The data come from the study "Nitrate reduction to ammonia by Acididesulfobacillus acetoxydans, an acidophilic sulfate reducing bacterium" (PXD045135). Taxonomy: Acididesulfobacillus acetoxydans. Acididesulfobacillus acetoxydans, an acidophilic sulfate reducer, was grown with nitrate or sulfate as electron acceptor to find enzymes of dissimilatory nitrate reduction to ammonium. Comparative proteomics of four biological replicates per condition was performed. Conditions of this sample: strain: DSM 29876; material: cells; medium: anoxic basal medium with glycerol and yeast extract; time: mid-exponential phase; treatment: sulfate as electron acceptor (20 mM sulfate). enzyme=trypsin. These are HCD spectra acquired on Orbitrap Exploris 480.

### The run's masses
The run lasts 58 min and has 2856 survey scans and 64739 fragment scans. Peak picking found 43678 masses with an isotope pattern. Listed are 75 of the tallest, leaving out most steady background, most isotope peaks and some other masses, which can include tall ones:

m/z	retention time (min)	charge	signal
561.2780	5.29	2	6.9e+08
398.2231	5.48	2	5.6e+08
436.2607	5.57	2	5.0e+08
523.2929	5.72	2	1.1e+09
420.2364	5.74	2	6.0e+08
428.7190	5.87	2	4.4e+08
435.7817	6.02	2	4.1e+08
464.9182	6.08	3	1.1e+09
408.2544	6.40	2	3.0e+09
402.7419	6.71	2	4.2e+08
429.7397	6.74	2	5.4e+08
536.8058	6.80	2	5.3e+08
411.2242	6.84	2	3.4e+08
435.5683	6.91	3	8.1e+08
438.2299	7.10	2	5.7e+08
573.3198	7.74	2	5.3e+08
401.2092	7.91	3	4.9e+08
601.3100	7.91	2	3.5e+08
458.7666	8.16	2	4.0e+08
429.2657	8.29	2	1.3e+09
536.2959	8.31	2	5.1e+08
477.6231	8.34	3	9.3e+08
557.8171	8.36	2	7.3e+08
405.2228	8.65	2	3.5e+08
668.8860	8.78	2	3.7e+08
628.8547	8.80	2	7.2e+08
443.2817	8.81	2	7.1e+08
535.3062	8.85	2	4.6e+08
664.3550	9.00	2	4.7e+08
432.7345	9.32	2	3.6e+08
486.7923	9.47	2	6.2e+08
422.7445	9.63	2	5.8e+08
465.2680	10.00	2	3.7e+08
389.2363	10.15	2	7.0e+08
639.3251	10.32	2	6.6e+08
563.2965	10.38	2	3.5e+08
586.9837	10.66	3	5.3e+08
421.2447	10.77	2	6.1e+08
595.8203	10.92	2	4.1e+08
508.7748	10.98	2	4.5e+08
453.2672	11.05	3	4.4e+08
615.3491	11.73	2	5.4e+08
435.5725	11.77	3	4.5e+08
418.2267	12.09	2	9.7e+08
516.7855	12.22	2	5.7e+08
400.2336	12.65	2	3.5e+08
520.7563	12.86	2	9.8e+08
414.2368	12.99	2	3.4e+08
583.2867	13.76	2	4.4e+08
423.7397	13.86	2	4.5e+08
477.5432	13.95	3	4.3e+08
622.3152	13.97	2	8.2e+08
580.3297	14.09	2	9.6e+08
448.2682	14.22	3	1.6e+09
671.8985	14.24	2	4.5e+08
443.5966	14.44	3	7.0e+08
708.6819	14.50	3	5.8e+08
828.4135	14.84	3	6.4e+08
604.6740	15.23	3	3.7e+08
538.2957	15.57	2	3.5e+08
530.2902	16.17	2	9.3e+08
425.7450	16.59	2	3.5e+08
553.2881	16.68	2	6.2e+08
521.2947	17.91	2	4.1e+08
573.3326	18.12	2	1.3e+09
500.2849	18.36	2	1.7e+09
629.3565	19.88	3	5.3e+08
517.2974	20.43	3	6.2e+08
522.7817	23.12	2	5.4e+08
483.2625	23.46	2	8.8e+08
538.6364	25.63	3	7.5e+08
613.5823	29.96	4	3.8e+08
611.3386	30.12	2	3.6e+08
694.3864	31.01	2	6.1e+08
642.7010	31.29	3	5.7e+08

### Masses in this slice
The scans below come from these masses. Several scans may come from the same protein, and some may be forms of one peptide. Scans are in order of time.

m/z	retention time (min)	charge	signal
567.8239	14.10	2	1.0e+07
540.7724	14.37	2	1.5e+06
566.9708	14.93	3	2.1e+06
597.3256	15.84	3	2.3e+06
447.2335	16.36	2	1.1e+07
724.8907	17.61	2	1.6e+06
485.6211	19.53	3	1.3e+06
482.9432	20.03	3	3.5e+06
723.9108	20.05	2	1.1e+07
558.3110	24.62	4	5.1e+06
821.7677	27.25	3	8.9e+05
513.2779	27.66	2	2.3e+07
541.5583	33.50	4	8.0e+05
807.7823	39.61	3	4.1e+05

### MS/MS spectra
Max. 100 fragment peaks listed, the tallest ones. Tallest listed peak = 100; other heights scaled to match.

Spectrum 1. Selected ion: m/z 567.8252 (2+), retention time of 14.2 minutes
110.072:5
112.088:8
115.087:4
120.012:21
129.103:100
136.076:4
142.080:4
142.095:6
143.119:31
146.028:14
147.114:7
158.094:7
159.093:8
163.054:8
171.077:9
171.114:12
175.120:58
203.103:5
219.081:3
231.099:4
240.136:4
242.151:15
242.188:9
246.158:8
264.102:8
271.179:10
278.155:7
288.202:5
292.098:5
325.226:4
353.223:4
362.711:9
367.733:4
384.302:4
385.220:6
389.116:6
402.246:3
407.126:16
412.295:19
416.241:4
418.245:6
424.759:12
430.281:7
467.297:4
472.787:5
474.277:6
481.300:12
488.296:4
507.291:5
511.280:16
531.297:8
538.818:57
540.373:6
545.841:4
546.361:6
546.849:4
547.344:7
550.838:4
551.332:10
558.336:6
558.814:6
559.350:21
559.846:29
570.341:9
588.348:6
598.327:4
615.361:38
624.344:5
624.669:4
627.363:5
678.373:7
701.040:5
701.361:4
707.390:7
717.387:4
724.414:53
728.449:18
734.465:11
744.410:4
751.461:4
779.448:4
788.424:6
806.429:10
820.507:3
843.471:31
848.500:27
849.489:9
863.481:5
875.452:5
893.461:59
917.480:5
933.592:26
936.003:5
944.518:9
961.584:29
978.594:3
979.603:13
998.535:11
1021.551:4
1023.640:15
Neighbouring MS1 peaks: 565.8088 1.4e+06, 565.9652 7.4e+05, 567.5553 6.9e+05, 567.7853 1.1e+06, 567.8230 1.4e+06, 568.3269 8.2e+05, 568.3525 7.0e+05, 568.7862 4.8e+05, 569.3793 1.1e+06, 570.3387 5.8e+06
What it could be:
  IKSGAFGPVMK (90%)
What each peak is:
129.103	y1-H2O
893.461	y9
511.280	y10++
806.429	y8
242.188	b2
531.297	y5
678.373	y6
147.114	y1
278.155	y2
558.814	precursor-H2O++
474.277	y4
875.452	y9-H2O
1021.551	y10

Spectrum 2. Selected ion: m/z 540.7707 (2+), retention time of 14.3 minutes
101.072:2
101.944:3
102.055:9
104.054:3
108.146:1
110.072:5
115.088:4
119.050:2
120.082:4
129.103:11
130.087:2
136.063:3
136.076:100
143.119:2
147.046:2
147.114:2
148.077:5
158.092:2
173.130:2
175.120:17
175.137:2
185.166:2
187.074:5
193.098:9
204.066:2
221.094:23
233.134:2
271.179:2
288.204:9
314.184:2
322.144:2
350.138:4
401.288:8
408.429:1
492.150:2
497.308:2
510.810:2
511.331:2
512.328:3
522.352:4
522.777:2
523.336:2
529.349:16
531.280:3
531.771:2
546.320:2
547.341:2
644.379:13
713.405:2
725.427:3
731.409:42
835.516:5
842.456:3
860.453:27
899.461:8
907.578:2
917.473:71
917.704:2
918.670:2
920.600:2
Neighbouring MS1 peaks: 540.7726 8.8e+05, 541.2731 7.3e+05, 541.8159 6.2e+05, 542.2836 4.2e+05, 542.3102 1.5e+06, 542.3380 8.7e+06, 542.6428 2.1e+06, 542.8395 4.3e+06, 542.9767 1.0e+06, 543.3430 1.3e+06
What it could be:
  YGESDQIIR (99%)
What each peak is:
136.076	Imm-Y
917.473	y8
731.409	y6
860.453	y7
221.094	b2
175.120	y1
529.349	y4
644.379	y5
288.204	y2
102.055	Imm-E
193.098	a2
401.288	y3
899.461	y8-H2O
187.074	internal GE
350.138	b3
322.144	a3
158.092	y1-NH3
271.179	y2-NH3
713.405	y6-H2O
531.771	precursor-H2O++
101.072	Imm-Q

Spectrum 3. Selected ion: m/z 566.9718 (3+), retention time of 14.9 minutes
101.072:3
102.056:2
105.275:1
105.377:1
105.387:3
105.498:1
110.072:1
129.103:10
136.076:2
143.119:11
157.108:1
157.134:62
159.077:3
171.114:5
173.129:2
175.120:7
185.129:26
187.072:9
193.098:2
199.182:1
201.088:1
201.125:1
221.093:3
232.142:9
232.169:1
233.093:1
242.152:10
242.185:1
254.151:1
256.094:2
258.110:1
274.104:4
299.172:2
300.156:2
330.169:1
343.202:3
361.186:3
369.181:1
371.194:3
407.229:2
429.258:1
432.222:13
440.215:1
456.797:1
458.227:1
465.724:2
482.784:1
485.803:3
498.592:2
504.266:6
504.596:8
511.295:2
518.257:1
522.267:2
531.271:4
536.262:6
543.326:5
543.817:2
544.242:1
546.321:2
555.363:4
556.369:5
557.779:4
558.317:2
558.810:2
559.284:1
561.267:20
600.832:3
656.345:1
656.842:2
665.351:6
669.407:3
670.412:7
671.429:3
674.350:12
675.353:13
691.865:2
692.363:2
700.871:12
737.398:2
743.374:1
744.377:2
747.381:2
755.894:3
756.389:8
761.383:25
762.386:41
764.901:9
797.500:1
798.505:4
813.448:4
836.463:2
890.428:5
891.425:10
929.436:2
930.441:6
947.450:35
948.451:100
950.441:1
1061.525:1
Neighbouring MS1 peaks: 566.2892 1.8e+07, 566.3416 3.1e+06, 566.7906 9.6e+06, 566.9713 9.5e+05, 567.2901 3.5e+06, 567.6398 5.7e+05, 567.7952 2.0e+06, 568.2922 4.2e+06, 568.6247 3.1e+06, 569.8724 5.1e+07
What it could be:
  AVQAEDDIQELRRR (90%)
What each peak is:
700.871	y11++
143.119	a2
764.901	y12++
756.389	y12-NH3++
175.120	y1
665.351	y10++
171.114	b2
101.072	Imm-Q
600.832	y9++
755.894	y12-H2O++
485.803	y7++
102.056	Imm-E
692.363	y11-NH3++
656.842	y10-NH3++
691.865	y11-H2O++
299.172	b3
157.108	y1-H2O
656.345	y10-H2O++
429.258	y6++
Probable co-eluting peptide: ALGESLEAEGR [z=2] - b2 185.129, y2 232.142, b3 242.152, y3 361.186, b4 371.194, y4 432.222, b5 458.227, y5 561.267, y6 674.350, y7 761.383, y8 890.428, y9 947.450

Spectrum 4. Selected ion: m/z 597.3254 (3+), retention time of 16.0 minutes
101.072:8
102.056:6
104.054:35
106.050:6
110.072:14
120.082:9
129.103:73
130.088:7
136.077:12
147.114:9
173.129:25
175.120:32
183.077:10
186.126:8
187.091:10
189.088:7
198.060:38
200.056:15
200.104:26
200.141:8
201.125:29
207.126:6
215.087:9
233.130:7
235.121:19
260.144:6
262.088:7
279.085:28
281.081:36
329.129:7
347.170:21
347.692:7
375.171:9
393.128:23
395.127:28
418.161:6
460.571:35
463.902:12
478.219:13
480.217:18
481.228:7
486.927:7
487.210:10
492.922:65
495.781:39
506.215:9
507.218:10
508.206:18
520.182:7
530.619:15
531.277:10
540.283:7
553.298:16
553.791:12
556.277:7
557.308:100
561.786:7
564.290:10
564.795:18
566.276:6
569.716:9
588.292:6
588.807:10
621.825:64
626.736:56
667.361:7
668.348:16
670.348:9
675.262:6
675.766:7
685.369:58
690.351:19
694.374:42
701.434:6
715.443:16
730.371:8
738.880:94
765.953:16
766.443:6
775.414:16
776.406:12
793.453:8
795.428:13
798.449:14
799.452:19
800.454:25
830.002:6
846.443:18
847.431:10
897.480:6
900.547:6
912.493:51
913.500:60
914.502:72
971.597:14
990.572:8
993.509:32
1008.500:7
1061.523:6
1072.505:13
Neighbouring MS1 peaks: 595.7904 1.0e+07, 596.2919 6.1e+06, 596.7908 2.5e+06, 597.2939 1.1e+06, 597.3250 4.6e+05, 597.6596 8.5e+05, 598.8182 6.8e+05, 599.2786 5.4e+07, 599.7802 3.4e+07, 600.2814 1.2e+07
What it could be:
  SLLPHHDLPTYRGQR (99%)
What each peak is:
738.880	y12++
492.922	y12+++
621.825	y10++
913.500	b8
685.369	b6
495.781	y8++
175.120	y1
201.125	b2
173.129	a2
690.351	y11++
553.298	y9++
530.619	y13+++
110.072	Imm-H
795.428	y13++
136.077	Imm-Y
487.210	internal PHHD
730.371	y12-NH3++
990.572	y8
101.072	Imm-Q
667.361	b6-H2O

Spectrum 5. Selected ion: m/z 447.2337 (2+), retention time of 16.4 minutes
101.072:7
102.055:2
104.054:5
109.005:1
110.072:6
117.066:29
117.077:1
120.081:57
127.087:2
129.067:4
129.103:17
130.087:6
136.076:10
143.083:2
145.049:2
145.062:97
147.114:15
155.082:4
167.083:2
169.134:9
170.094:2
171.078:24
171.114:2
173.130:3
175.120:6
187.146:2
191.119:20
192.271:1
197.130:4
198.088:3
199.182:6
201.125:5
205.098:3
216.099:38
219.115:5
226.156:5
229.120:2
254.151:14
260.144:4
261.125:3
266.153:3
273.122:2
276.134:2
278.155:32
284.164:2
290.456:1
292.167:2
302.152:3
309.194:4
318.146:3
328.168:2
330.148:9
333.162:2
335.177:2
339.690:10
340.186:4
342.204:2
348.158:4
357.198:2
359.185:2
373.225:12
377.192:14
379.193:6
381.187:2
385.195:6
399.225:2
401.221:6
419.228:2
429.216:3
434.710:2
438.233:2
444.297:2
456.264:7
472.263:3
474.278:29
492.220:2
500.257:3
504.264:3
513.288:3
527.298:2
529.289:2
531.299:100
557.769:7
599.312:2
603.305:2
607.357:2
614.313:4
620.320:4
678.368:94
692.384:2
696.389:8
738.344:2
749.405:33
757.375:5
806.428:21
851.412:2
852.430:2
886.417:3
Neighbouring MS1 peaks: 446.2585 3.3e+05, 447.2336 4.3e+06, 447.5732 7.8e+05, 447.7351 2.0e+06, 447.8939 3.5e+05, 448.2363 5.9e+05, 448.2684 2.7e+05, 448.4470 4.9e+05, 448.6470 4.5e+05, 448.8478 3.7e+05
Against scan 1, the neutral mass is about 241.18 Da lighter. Shared peaks include that scan's y1, y2, y4, y5, y6 and y8.
What it could be:
  SGAFGPVMK (99%)
What each peak is:
531.299	y5
145.062	b2
678.368	y6
120.081	Imm-F
216.099	b3
749.405	y7
278.155	y2
474.278	y4
117.066	a2
806.428	y8
191.119	internal AF-CO
129.103	y1-H2O
147.114	y1
254.151	internal GPV
339.690	y6++
169.134	internal PV-CO
456.264	y4-H2O
101.072	internal GA-CO
385.195	internal GPVM
401.221	internal FGPV
130.087	y1-NH3
104.054	Imm-M
219.115	internal AF
197.130	internal PV
129.067	internal GA
155.082	internal GP
260.144	y2-H2O
302.152	internal FGP
198.088	b3-H2O
261.125	y2-NH3
205.098	internal FG
266.153	y5++
438.233	precursor-H2O++
328.168	internal PVM
127.087	internal GP-CO
276.134	internal GAF

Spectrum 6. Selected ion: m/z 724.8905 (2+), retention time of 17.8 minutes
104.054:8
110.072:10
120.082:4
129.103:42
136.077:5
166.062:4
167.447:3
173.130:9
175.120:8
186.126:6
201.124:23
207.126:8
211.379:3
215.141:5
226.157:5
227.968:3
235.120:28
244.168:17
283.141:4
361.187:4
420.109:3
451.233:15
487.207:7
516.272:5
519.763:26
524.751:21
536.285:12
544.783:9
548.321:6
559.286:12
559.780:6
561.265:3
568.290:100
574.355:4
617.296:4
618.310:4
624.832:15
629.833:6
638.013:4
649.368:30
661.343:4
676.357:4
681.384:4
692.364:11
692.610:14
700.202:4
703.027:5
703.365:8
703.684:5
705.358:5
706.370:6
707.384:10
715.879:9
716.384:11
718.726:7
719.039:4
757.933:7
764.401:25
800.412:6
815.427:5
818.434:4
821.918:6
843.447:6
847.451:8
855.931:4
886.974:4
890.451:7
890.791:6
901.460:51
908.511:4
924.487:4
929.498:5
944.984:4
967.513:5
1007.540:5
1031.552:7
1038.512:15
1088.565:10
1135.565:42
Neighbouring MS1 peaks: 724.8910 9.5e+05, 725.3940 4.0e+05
Compared with scan 4, the neutral mass is about 341.19 Da lighter. Recurring here: that scan's b2 and y1. Moved by the same mass, divided by the ion's charge: that scan's y10++ to 451.233 (y7++ here), y11++ to 519.763 (y8++ here), y12++ to 568.290 (y9++ here), y13++ to 624.832 (y10++ here).
What it could be:
  SLLPHHDLPTYR (99%)
What each peak is:
568.290	y9++
901.460	y7
1135.565	y9
649.368	y5
235.120	internal PH
519.763	y8++
764.401	y6
201.124	b2
1038.512	y8
624.832	y10++
451.233	y7++
536.285	y4
559.286	y9-H2O++
716.384	precursor-NH3++
110.072	Imm-H
173.130	a2
715.879	precursor-H2O++
175.120	y1
207.126	internal PH-CO
487.207	internal PHHD
800.412	b7
548.321	b5
559.780	y9-NH3++
136.077	Imm-Y

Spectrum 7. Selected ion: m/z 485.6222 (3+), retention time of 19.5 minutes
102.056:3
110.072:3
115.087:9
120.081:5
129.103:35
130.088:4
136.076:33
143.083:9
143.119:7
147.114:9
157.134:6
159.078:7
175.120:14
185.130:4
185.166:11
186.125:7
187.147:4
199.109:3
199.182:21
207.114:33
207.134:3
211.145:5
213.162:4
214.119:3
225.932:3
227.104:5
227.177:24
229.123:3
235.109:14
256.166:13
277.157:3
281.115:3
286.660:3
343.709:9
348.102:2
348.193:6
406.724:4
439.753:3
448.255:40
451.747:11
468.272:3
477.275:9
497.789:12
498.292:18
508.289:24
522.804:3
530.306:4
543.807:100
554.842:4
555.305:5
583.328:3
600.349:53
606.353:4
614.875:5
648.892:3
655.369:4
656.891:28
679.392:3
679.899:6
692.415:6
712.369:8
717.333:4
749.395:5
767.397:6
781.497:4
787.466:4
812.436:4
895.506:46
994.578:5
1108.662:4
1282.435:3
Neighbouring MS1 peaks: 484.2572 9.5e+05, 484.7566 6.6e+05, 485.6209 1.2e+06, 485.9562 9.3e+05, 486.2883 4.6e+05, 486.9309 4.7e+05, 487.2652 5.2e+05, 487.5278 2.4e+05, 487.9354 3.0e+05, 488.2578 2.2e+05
What it could be:
  AALIALTDRGGAVAR (99%)
What each peak is:
543.807	y11++
600.349	y12++
656.891	y13++
508.289	y10++
175.120	y1
256.166	b3
451.747	y9++
115.087	a2
143.083	b2
343.709	y7++
692.415	y14++
530.306	y6

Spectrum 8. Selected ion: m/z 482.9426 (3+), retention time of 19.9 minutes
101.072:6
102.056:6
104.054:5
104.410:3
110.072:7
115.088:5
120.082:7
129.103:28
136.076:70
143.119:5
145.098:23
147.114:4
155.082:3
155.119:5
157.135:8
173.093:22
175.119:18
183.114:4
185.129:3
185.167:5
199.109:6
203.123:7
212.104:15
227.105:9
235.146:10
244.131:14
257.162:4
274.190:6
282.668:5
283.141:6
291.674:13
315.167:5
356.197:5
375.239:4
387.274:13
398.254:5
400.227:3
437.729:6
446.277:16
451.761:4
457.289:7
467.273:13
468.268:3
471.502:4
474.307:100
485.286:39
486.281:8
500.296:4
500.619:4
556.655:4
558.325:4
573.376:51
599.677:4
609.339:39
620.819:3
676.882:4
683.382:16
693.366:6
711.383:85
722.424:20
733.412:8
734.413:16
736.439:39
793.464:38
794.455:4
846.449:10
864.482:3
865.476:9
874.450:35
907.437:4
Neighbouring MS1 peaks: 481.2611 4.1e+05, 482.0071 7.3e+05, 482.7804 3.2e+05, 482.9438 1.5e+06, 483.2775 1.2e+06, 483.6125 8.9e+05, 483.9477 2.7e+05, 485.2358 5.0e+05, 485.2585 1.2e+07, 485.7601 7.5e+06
What it could be:
  GRLASPEYVSIVR (99%)
What each peak is:
474.307	y4
711.383	b7
136.076	Imm-Y
573.376	y5
736.439	y6
485.286	b5
874.450	b8
175.119	y1
387.274	y3
291.674	b6++
467.273	b5-H2O
846.449	a8
865.476	y7
227.105	internal PE
157.135	internal LA-CO
457.289	a5
437.729	b8++
199.109	internal PE-CO
274.190	y2
102.056	Imm-E
693.366	b7-H2O
398.254	b4
356.197	b7++
282.668	b6-H2O++
257.162	y2-NH3
185.129	internal LA

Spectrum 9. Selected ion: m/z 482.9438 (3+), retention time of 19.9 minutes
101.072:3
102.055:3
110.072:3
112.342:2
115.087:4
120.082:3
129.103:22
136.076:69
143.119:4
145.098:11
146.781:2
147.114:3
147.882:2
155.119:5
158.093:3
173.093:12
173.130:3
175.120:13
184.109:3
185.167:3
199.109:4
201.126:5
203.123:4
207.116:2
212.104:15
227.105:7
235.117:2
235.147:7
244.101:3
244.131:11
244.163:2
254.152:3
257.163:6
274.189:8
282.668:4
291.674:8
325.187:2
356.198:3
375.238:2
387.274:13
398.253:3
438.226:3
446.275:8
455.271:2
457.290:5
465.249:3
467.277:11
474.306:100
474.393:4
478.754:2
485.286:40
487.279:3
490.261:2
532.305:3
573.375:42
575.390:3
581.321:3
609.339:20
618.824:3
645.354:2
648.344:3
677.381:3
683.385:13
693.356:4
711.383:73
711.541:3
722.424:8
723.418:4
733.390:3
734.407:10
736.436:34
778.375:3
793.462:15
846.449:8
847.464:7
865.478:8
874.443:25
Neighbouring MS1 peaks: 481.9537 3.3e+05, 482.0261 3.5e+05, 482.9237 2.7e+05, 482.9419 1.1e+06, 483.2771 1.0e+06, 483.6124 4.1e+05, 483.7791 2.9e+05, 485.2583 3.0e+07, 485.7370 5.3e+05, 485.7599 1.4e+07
Same precursor as scan 8 and at about the same time. Shared peaks include scan 8's b8, y1, y2, y3, y4, y5, y6 and y7.
What it could be:
  GRLASPEYVSIVR (99%)
What each peak is:
474.306	y4
711.383	b7
136.076	Imm-Y
573.375	y5
485.286	b5
736.436	y6
874.443	b8
387.274	y3
683.385	a7
175.120	y1
467.277	b5-H2O
291.674	b6++
865.478	y7
846.449	a8
274.189	y2
227.105	internal PE
847.464	y7-H2O
257.163	y2-NH3
201.126	internal SI
457.290	a5
282.668	b6-H2O++
199.109	internal PE-CO
173.130	internal SI-CO
158.093	y1-NH3
356.198	b7++
398.253	b4
102.055	Imm-E
478.754	b9-NH3++

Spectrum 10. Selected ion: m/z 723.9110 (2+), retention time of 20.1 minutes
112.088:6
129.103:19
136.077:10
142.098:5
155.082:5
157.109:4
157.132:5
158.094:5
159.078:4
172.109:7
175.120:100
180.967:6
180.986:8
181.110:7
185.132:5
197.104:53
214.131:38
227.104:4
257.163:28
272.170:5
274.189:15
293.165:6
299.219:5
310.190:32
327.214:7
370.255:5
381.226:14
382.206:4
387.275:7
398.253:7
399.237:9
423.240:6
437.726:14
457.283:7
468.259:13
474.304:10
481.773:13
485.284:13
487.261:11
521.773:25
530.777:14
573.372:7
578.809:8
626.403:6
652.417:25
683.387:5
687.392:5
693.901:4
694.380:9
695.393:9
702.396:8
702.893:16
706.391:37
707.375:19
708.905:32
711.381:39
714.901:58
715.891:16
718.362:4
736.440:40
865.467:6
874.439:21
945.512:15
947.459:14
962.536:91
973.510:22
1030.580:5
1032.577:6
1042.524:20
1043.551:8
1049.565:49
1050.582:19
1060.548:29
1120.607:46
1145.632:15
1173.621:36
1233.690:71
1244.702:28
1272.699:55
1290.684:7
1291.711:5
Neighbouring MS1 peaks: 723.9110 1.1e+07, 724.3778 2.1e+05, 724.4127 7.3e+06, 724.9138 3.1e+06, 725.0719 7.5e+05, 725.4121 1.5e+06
Same neutral mass as scan 8, at another charge and at about the same time. Shared peaks include scan 8's b8, b8++, y1, y2, y3, y4, y5 and y6.
What it could be:
  GRLASPEYVSIVR (99%)
What each peak is:
175.120	y1
962.536	y8
1233.690	y11
714.901	precursor-H2O++
1272.699	b12
197.104	b2-NH3
1049.565	y9
1120.607	y10
736.440	y6
711.381	b7
214.131	b2
1173.621	b11
310.190	b3-NH3
1060.548	b10
1244.702	a12
257.163	y2-NH3
521.773	b10-H2O++
973.510	b9
874.439	b8
1042.524	b10-H2O
274.189	y2
1145.632	a11
945.512	y8-NH3
437.726	b8++
381.226	b4-NH3
530.777	b10++
481.773	y8++
485.284	b5
468.259	b5-NH3
487.261	b9++
474.304	y4
136.077	Imm-Y
695.393	y12++
578.809	b11-NH3++
327.214	b3
387.275	y3
398.253	b4
457.283	y4-NH3
573.372	y5
112.088	Imm-R-NH3
370.255	a4
299.219	a3
158.094	y1-NH3
683.387	a7
157.109	y1-H2O
227.104	internal PE
159.078	internal AS

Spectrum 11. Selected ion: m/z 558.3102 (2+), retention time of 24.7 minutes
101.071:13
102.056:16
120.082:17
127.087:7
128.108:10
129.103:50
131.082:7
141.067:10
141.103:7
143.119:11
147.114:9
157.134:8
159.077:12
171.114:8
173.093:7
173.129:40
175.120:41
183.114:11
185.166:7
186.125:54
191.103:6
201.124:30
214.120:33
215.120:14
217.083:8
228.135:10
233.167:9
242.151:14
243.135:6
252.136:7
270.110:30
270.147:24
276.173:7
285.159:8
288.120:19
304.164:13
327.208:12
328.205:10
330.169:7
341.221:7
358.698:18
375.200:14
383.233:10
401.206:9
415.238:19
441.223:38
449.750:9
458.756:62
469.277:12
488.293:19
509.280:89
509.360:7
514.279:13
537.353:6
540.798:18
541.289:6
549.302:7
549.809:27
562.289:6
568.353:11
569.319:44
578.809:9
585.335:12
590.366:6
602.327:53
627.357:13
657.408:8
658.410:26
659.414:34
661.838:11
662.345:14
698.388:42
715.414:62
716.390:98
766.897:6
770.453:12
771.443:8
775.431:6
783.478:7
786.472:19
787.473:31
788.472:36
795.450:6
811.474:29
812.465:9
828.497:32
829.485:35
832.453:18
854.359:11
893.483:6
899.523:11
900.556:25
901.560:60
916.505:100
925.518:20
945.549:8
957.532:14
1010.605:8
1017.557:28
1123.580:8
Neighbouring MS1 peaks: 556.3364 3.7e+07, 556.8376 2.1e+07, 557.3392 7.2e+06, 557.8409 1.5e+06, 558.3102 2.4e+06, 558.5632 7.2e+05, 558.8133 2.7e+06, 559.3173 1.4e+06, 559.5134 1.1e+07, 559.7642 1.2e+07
What it could be:
  ASELLNLAER (99%)
What each peak is:
715.414	y6
602.327	y5
698.388	y6-NH3
175.120	y1
828.497	y7
270.110	b3-H2O
811.474	y7-NH3
288.120	b3
102.056	Imm-E
957.532	y8
375.200	y3
304.164	y2
514.279	y9-NH3++
159.077	b2
141.067	b2-H2O
401.206	b4
330.169	internal SEL
341.221	internal LLN
549.302	precursor-H2O++
131.082	a2
Probable co-eluting peptide: LAGGVAVIQVGAATETEMKEKK [z=4] - y1 147.114, b3 242.151, b6 469.277, y7 893.483, y9 1123.580

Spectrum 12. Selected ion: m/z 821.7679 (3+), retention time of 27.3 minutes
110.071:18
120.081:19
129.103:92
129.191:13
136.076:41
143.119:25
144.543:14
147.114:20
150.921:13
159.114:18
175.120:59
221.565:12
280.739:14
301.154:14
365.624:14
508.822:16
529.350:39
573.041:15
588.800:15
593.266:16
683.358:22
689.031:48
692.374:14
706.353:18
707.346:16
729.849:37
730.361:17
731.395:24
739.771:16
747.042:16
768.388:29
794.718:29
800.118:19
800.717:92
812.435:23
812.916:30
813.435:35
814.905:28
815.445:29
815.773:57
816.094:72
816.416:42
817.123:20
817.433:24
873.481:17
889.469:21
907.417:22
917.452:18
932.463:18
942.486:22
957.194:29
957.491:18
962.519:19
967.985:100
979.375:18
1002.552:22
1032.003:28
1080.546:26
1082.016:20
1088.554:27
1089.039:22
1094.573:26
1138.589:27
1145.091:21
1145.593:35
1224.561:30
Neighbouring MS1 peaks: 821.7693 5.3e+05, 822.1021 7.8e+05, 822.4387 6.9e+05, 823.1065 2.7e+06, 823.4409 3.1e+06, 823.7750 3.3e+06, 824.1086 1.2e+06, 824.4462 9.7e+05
Compared with scan 2, this peptide measures about 1382.76 Da heavier. Recurring here: that scan's y1, y4, y6 and y8.
What it could be:
  AVLDRMNLLSGGRYGESDQIIR (90%)
What each peak is:
967.985	b18++
816.094	precursor-NH3+++
175.120	y1
815.773	precursor-H2O+++
136.076	Imm-Y
529.350	y4
1145.593	b21++ isotope
1032.003	b19++
1088.554	b20++
1138.589	y20-NH3++
1080.546	y9
143.119	a2
731.395	y6
1145.091	b21++
889.469	y16++
1082.016	y19-NH3++
917.452	y8
692.374	b13++

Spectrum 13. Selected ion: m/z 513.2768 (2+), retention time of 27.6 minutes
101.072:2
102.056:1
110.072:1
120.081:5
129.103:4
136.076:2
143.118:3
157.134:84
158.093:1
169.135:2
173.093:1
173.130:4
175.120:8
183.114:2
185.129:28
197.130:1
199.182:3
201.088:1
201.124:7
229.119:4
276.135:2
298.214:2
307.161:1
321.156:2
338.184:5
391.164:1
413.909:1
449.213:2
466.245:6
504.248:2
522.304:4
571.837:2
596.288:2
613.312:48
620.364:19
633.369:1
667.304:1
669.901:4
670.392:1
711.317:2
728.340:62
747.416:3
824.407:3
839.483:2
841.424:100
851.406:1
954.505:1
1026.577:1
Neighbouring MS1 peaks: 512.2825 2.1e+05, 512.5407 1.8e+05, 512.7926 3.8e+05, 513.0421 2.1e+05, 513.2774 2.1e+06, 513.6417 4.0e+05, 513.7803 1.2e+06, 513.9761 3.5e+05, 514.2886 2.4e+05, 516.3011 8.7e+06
What it could be:
  AILDFQYR (99%)
What each peak is:
841.424	y6
157.134	a2
728.340	y5
613.312	y4
185.129	b2
175.120	y1
201.124	internal LD-CO
466.245	y3
120.081	Imm-F
338.184	y2
229.119	internal LD
276.135	internal FQ
711.317	y5-NH3
136.076	Imm-Y
321.156	y2-NH3
596.288	y4-NH3
449.213	y3-NH3
504.248	internal LDFQ
101.072	Imm-Q
298.214	b3
158.093	y1-NH3
954.505	y7
307.161	y4++
391.164	internal DFQ

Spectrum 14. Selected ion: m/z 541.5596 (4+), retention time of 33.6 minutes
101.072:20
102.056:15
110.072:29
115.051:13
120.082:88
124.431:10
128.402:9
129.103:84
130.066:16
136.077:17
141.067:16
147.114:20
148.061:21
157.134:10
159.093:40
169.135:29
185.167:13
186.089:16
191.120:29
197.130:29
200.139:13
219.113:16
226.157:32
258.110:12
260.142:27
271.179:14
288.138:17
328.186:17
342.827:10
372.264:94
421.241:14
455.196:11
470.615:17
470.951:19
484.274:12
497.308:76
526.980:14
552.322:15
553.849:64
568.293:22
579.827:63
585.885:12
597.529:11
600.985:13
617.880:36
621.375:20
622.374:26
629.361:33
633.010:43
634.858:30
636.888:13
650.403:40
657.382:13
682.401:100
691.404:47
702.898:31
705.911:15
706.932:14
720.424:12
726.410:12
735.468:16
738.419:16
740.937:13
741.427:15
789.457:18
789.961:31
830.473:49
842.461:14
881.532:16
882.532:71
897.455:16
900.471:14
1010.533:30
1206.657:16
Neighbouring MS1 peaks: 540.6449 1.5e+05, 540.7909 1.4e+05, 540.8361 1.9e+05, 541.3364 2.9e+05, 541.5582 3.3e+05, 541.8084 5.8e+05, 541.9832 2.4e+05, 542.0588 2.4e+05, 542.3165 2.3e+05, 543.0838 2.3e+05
What it could be:
  GGAITWPVITSLHPVFDPKK (99%)
What each peak is:
682.401	y12-H2O++
372.264	y3
120.082	Imm-F
129.103	y1-H2O
691.404	y12++
159.093	Imm-W
789.961	y14++ isotope
634.858	y11++
110.072	Imm-H
568.293	b6-H2O
147.114	y1
789.457	y14++
186.089	b3
740.937	y13++
115.051	b2
484.274	y8++

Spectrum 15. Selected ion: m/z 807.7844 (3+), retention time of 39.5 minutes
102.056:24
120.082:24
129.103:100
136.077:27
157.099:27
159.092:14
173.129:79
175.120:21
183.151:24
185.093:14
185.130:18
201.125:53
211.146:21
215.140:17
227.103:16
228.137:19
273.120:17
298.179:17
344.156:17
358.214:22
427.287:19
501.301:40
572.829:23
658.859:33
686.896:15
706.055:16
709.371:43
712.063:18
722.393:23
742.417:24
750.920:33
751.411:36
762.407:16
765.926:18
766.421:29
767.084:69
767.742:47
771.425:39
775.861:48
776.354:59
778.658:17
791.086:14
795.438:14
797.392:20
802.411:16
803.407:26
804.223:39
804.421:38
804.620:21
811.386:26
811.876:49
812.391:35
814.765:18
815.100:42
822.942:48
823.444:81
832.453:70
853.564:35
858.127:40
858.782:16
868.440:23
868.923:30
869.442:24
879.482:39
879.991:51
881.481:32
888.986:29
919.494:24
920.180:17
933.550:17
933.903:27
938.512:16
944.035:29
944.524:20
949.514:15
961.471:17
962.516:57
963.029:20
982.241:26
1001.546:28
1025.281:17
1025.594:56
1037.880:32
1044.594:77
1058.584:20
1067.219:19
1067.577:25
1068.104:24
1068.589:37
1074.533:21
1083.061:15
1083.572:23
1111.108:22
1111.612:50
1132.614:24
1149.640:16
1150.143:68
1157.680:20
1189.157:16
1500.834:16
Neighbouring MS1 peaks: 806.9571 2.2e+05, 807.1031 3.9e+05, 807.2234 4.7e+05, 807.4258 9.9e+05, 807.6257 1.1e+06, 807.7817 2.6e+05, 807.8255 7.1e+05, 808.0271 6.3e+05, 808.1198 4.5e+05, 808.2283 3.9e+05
What it could be:
  TVSPLFLYGAGSALPELRAPSFK (90%)
What each peak is:
129.103	y1-H2O
823.444	y16-H2O++
173.129	a2
1044.594	y9
832.453	y16++
962.516	y18++
201.125	b2
879.991	y17-H2O++
1111.612	y21++ isotope
750.920	y15++
888.986	y17++
136.077	Imm-Y
1067.577	y20++
120.082	Imm-F
742.417	y15-NH3++
102.056	Imm-E
722.393	y14++
358.214	internal PLF
1111.108	y21++
1157.680	y10
1058.584	y20-H2O++
712.063	y20+++
273.120	internal GAGS
298.179	internal SPL
1500.834	y15
686.896	y13++

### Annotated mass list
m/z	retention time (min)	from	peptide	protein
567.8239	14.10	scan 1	IKSGAFGPVMK	CRISPR-associated protein Cmr1 (A0A8S0Y046)
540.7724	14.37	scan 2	YGESDQIIR	CRISPR-associated protein Cmr1 (A0A8S0Y046)
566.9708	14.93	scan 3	AVQAEDDIQELRRR	CRISPR-associated protein Cmr1 (A0A8S0Y046)
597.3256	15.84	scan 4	SLLPHHDLPTYRGQR	CRISPR-associated protein Cmr1 (A0A8S0Y046)
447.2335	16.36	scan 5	SGAFGPVMK	CRISPR-associated protein Cmr1 (A0A8S0Y046)
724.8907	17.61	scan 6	SLLPHHDLPTYR	CRISPR-associated protein Cmr1 (A0A8S0Y046)
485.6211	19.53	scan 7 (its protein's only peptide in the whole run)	AALIALTDRGGAVAR	Cobalamin biosynthesis protein CbiG (A0A8S0Y3B3) (rests on one peptide)
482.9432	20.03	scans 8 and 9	GRLASPEYVSIVR	CRISPR-associated protein Cmr1 (A0A8S0Y046)
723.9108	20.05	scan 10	GRLASPEYVSIVR	CRISPR-associated protein Cmr1 (A0A8S0Y046)
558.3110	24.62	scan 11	ASELLNLAER	CRISPR-associated protein Cmr1 (A0A8S0Y046)
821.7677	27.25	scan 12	AVLDRMNLLSGGRYGESDQIIR	CRISPR-associated protein Cmr1 (A0A8S0Y046)
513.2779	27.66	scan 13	AILDFQYR	CRISPR-associated protein Cmr1 (A0A8S0Y046)
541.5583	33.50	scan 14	GGAITWPVITSLHPVFDPKK	CRISPR-associated protein Cmr1 (A0A8S0Y046)
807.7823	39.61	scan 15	TVSPLFLYGAGSALPELRAPSFK	CRISPR-associated protein Cmr1 (A0A8S0Y046)

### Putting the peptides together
- Scans 1, 2, 3, 4, 5, 6, 8, 9, 10, 11, 12, 13, 14 and 15: 12 peptides of CRISPR-associated protein Cmr1 (DEACI_0434, A0A8S0Y046). These scans cover residues 2-32, 41-54, 75-100, 163-172, 178-199 and 249-281 of its 303 residues.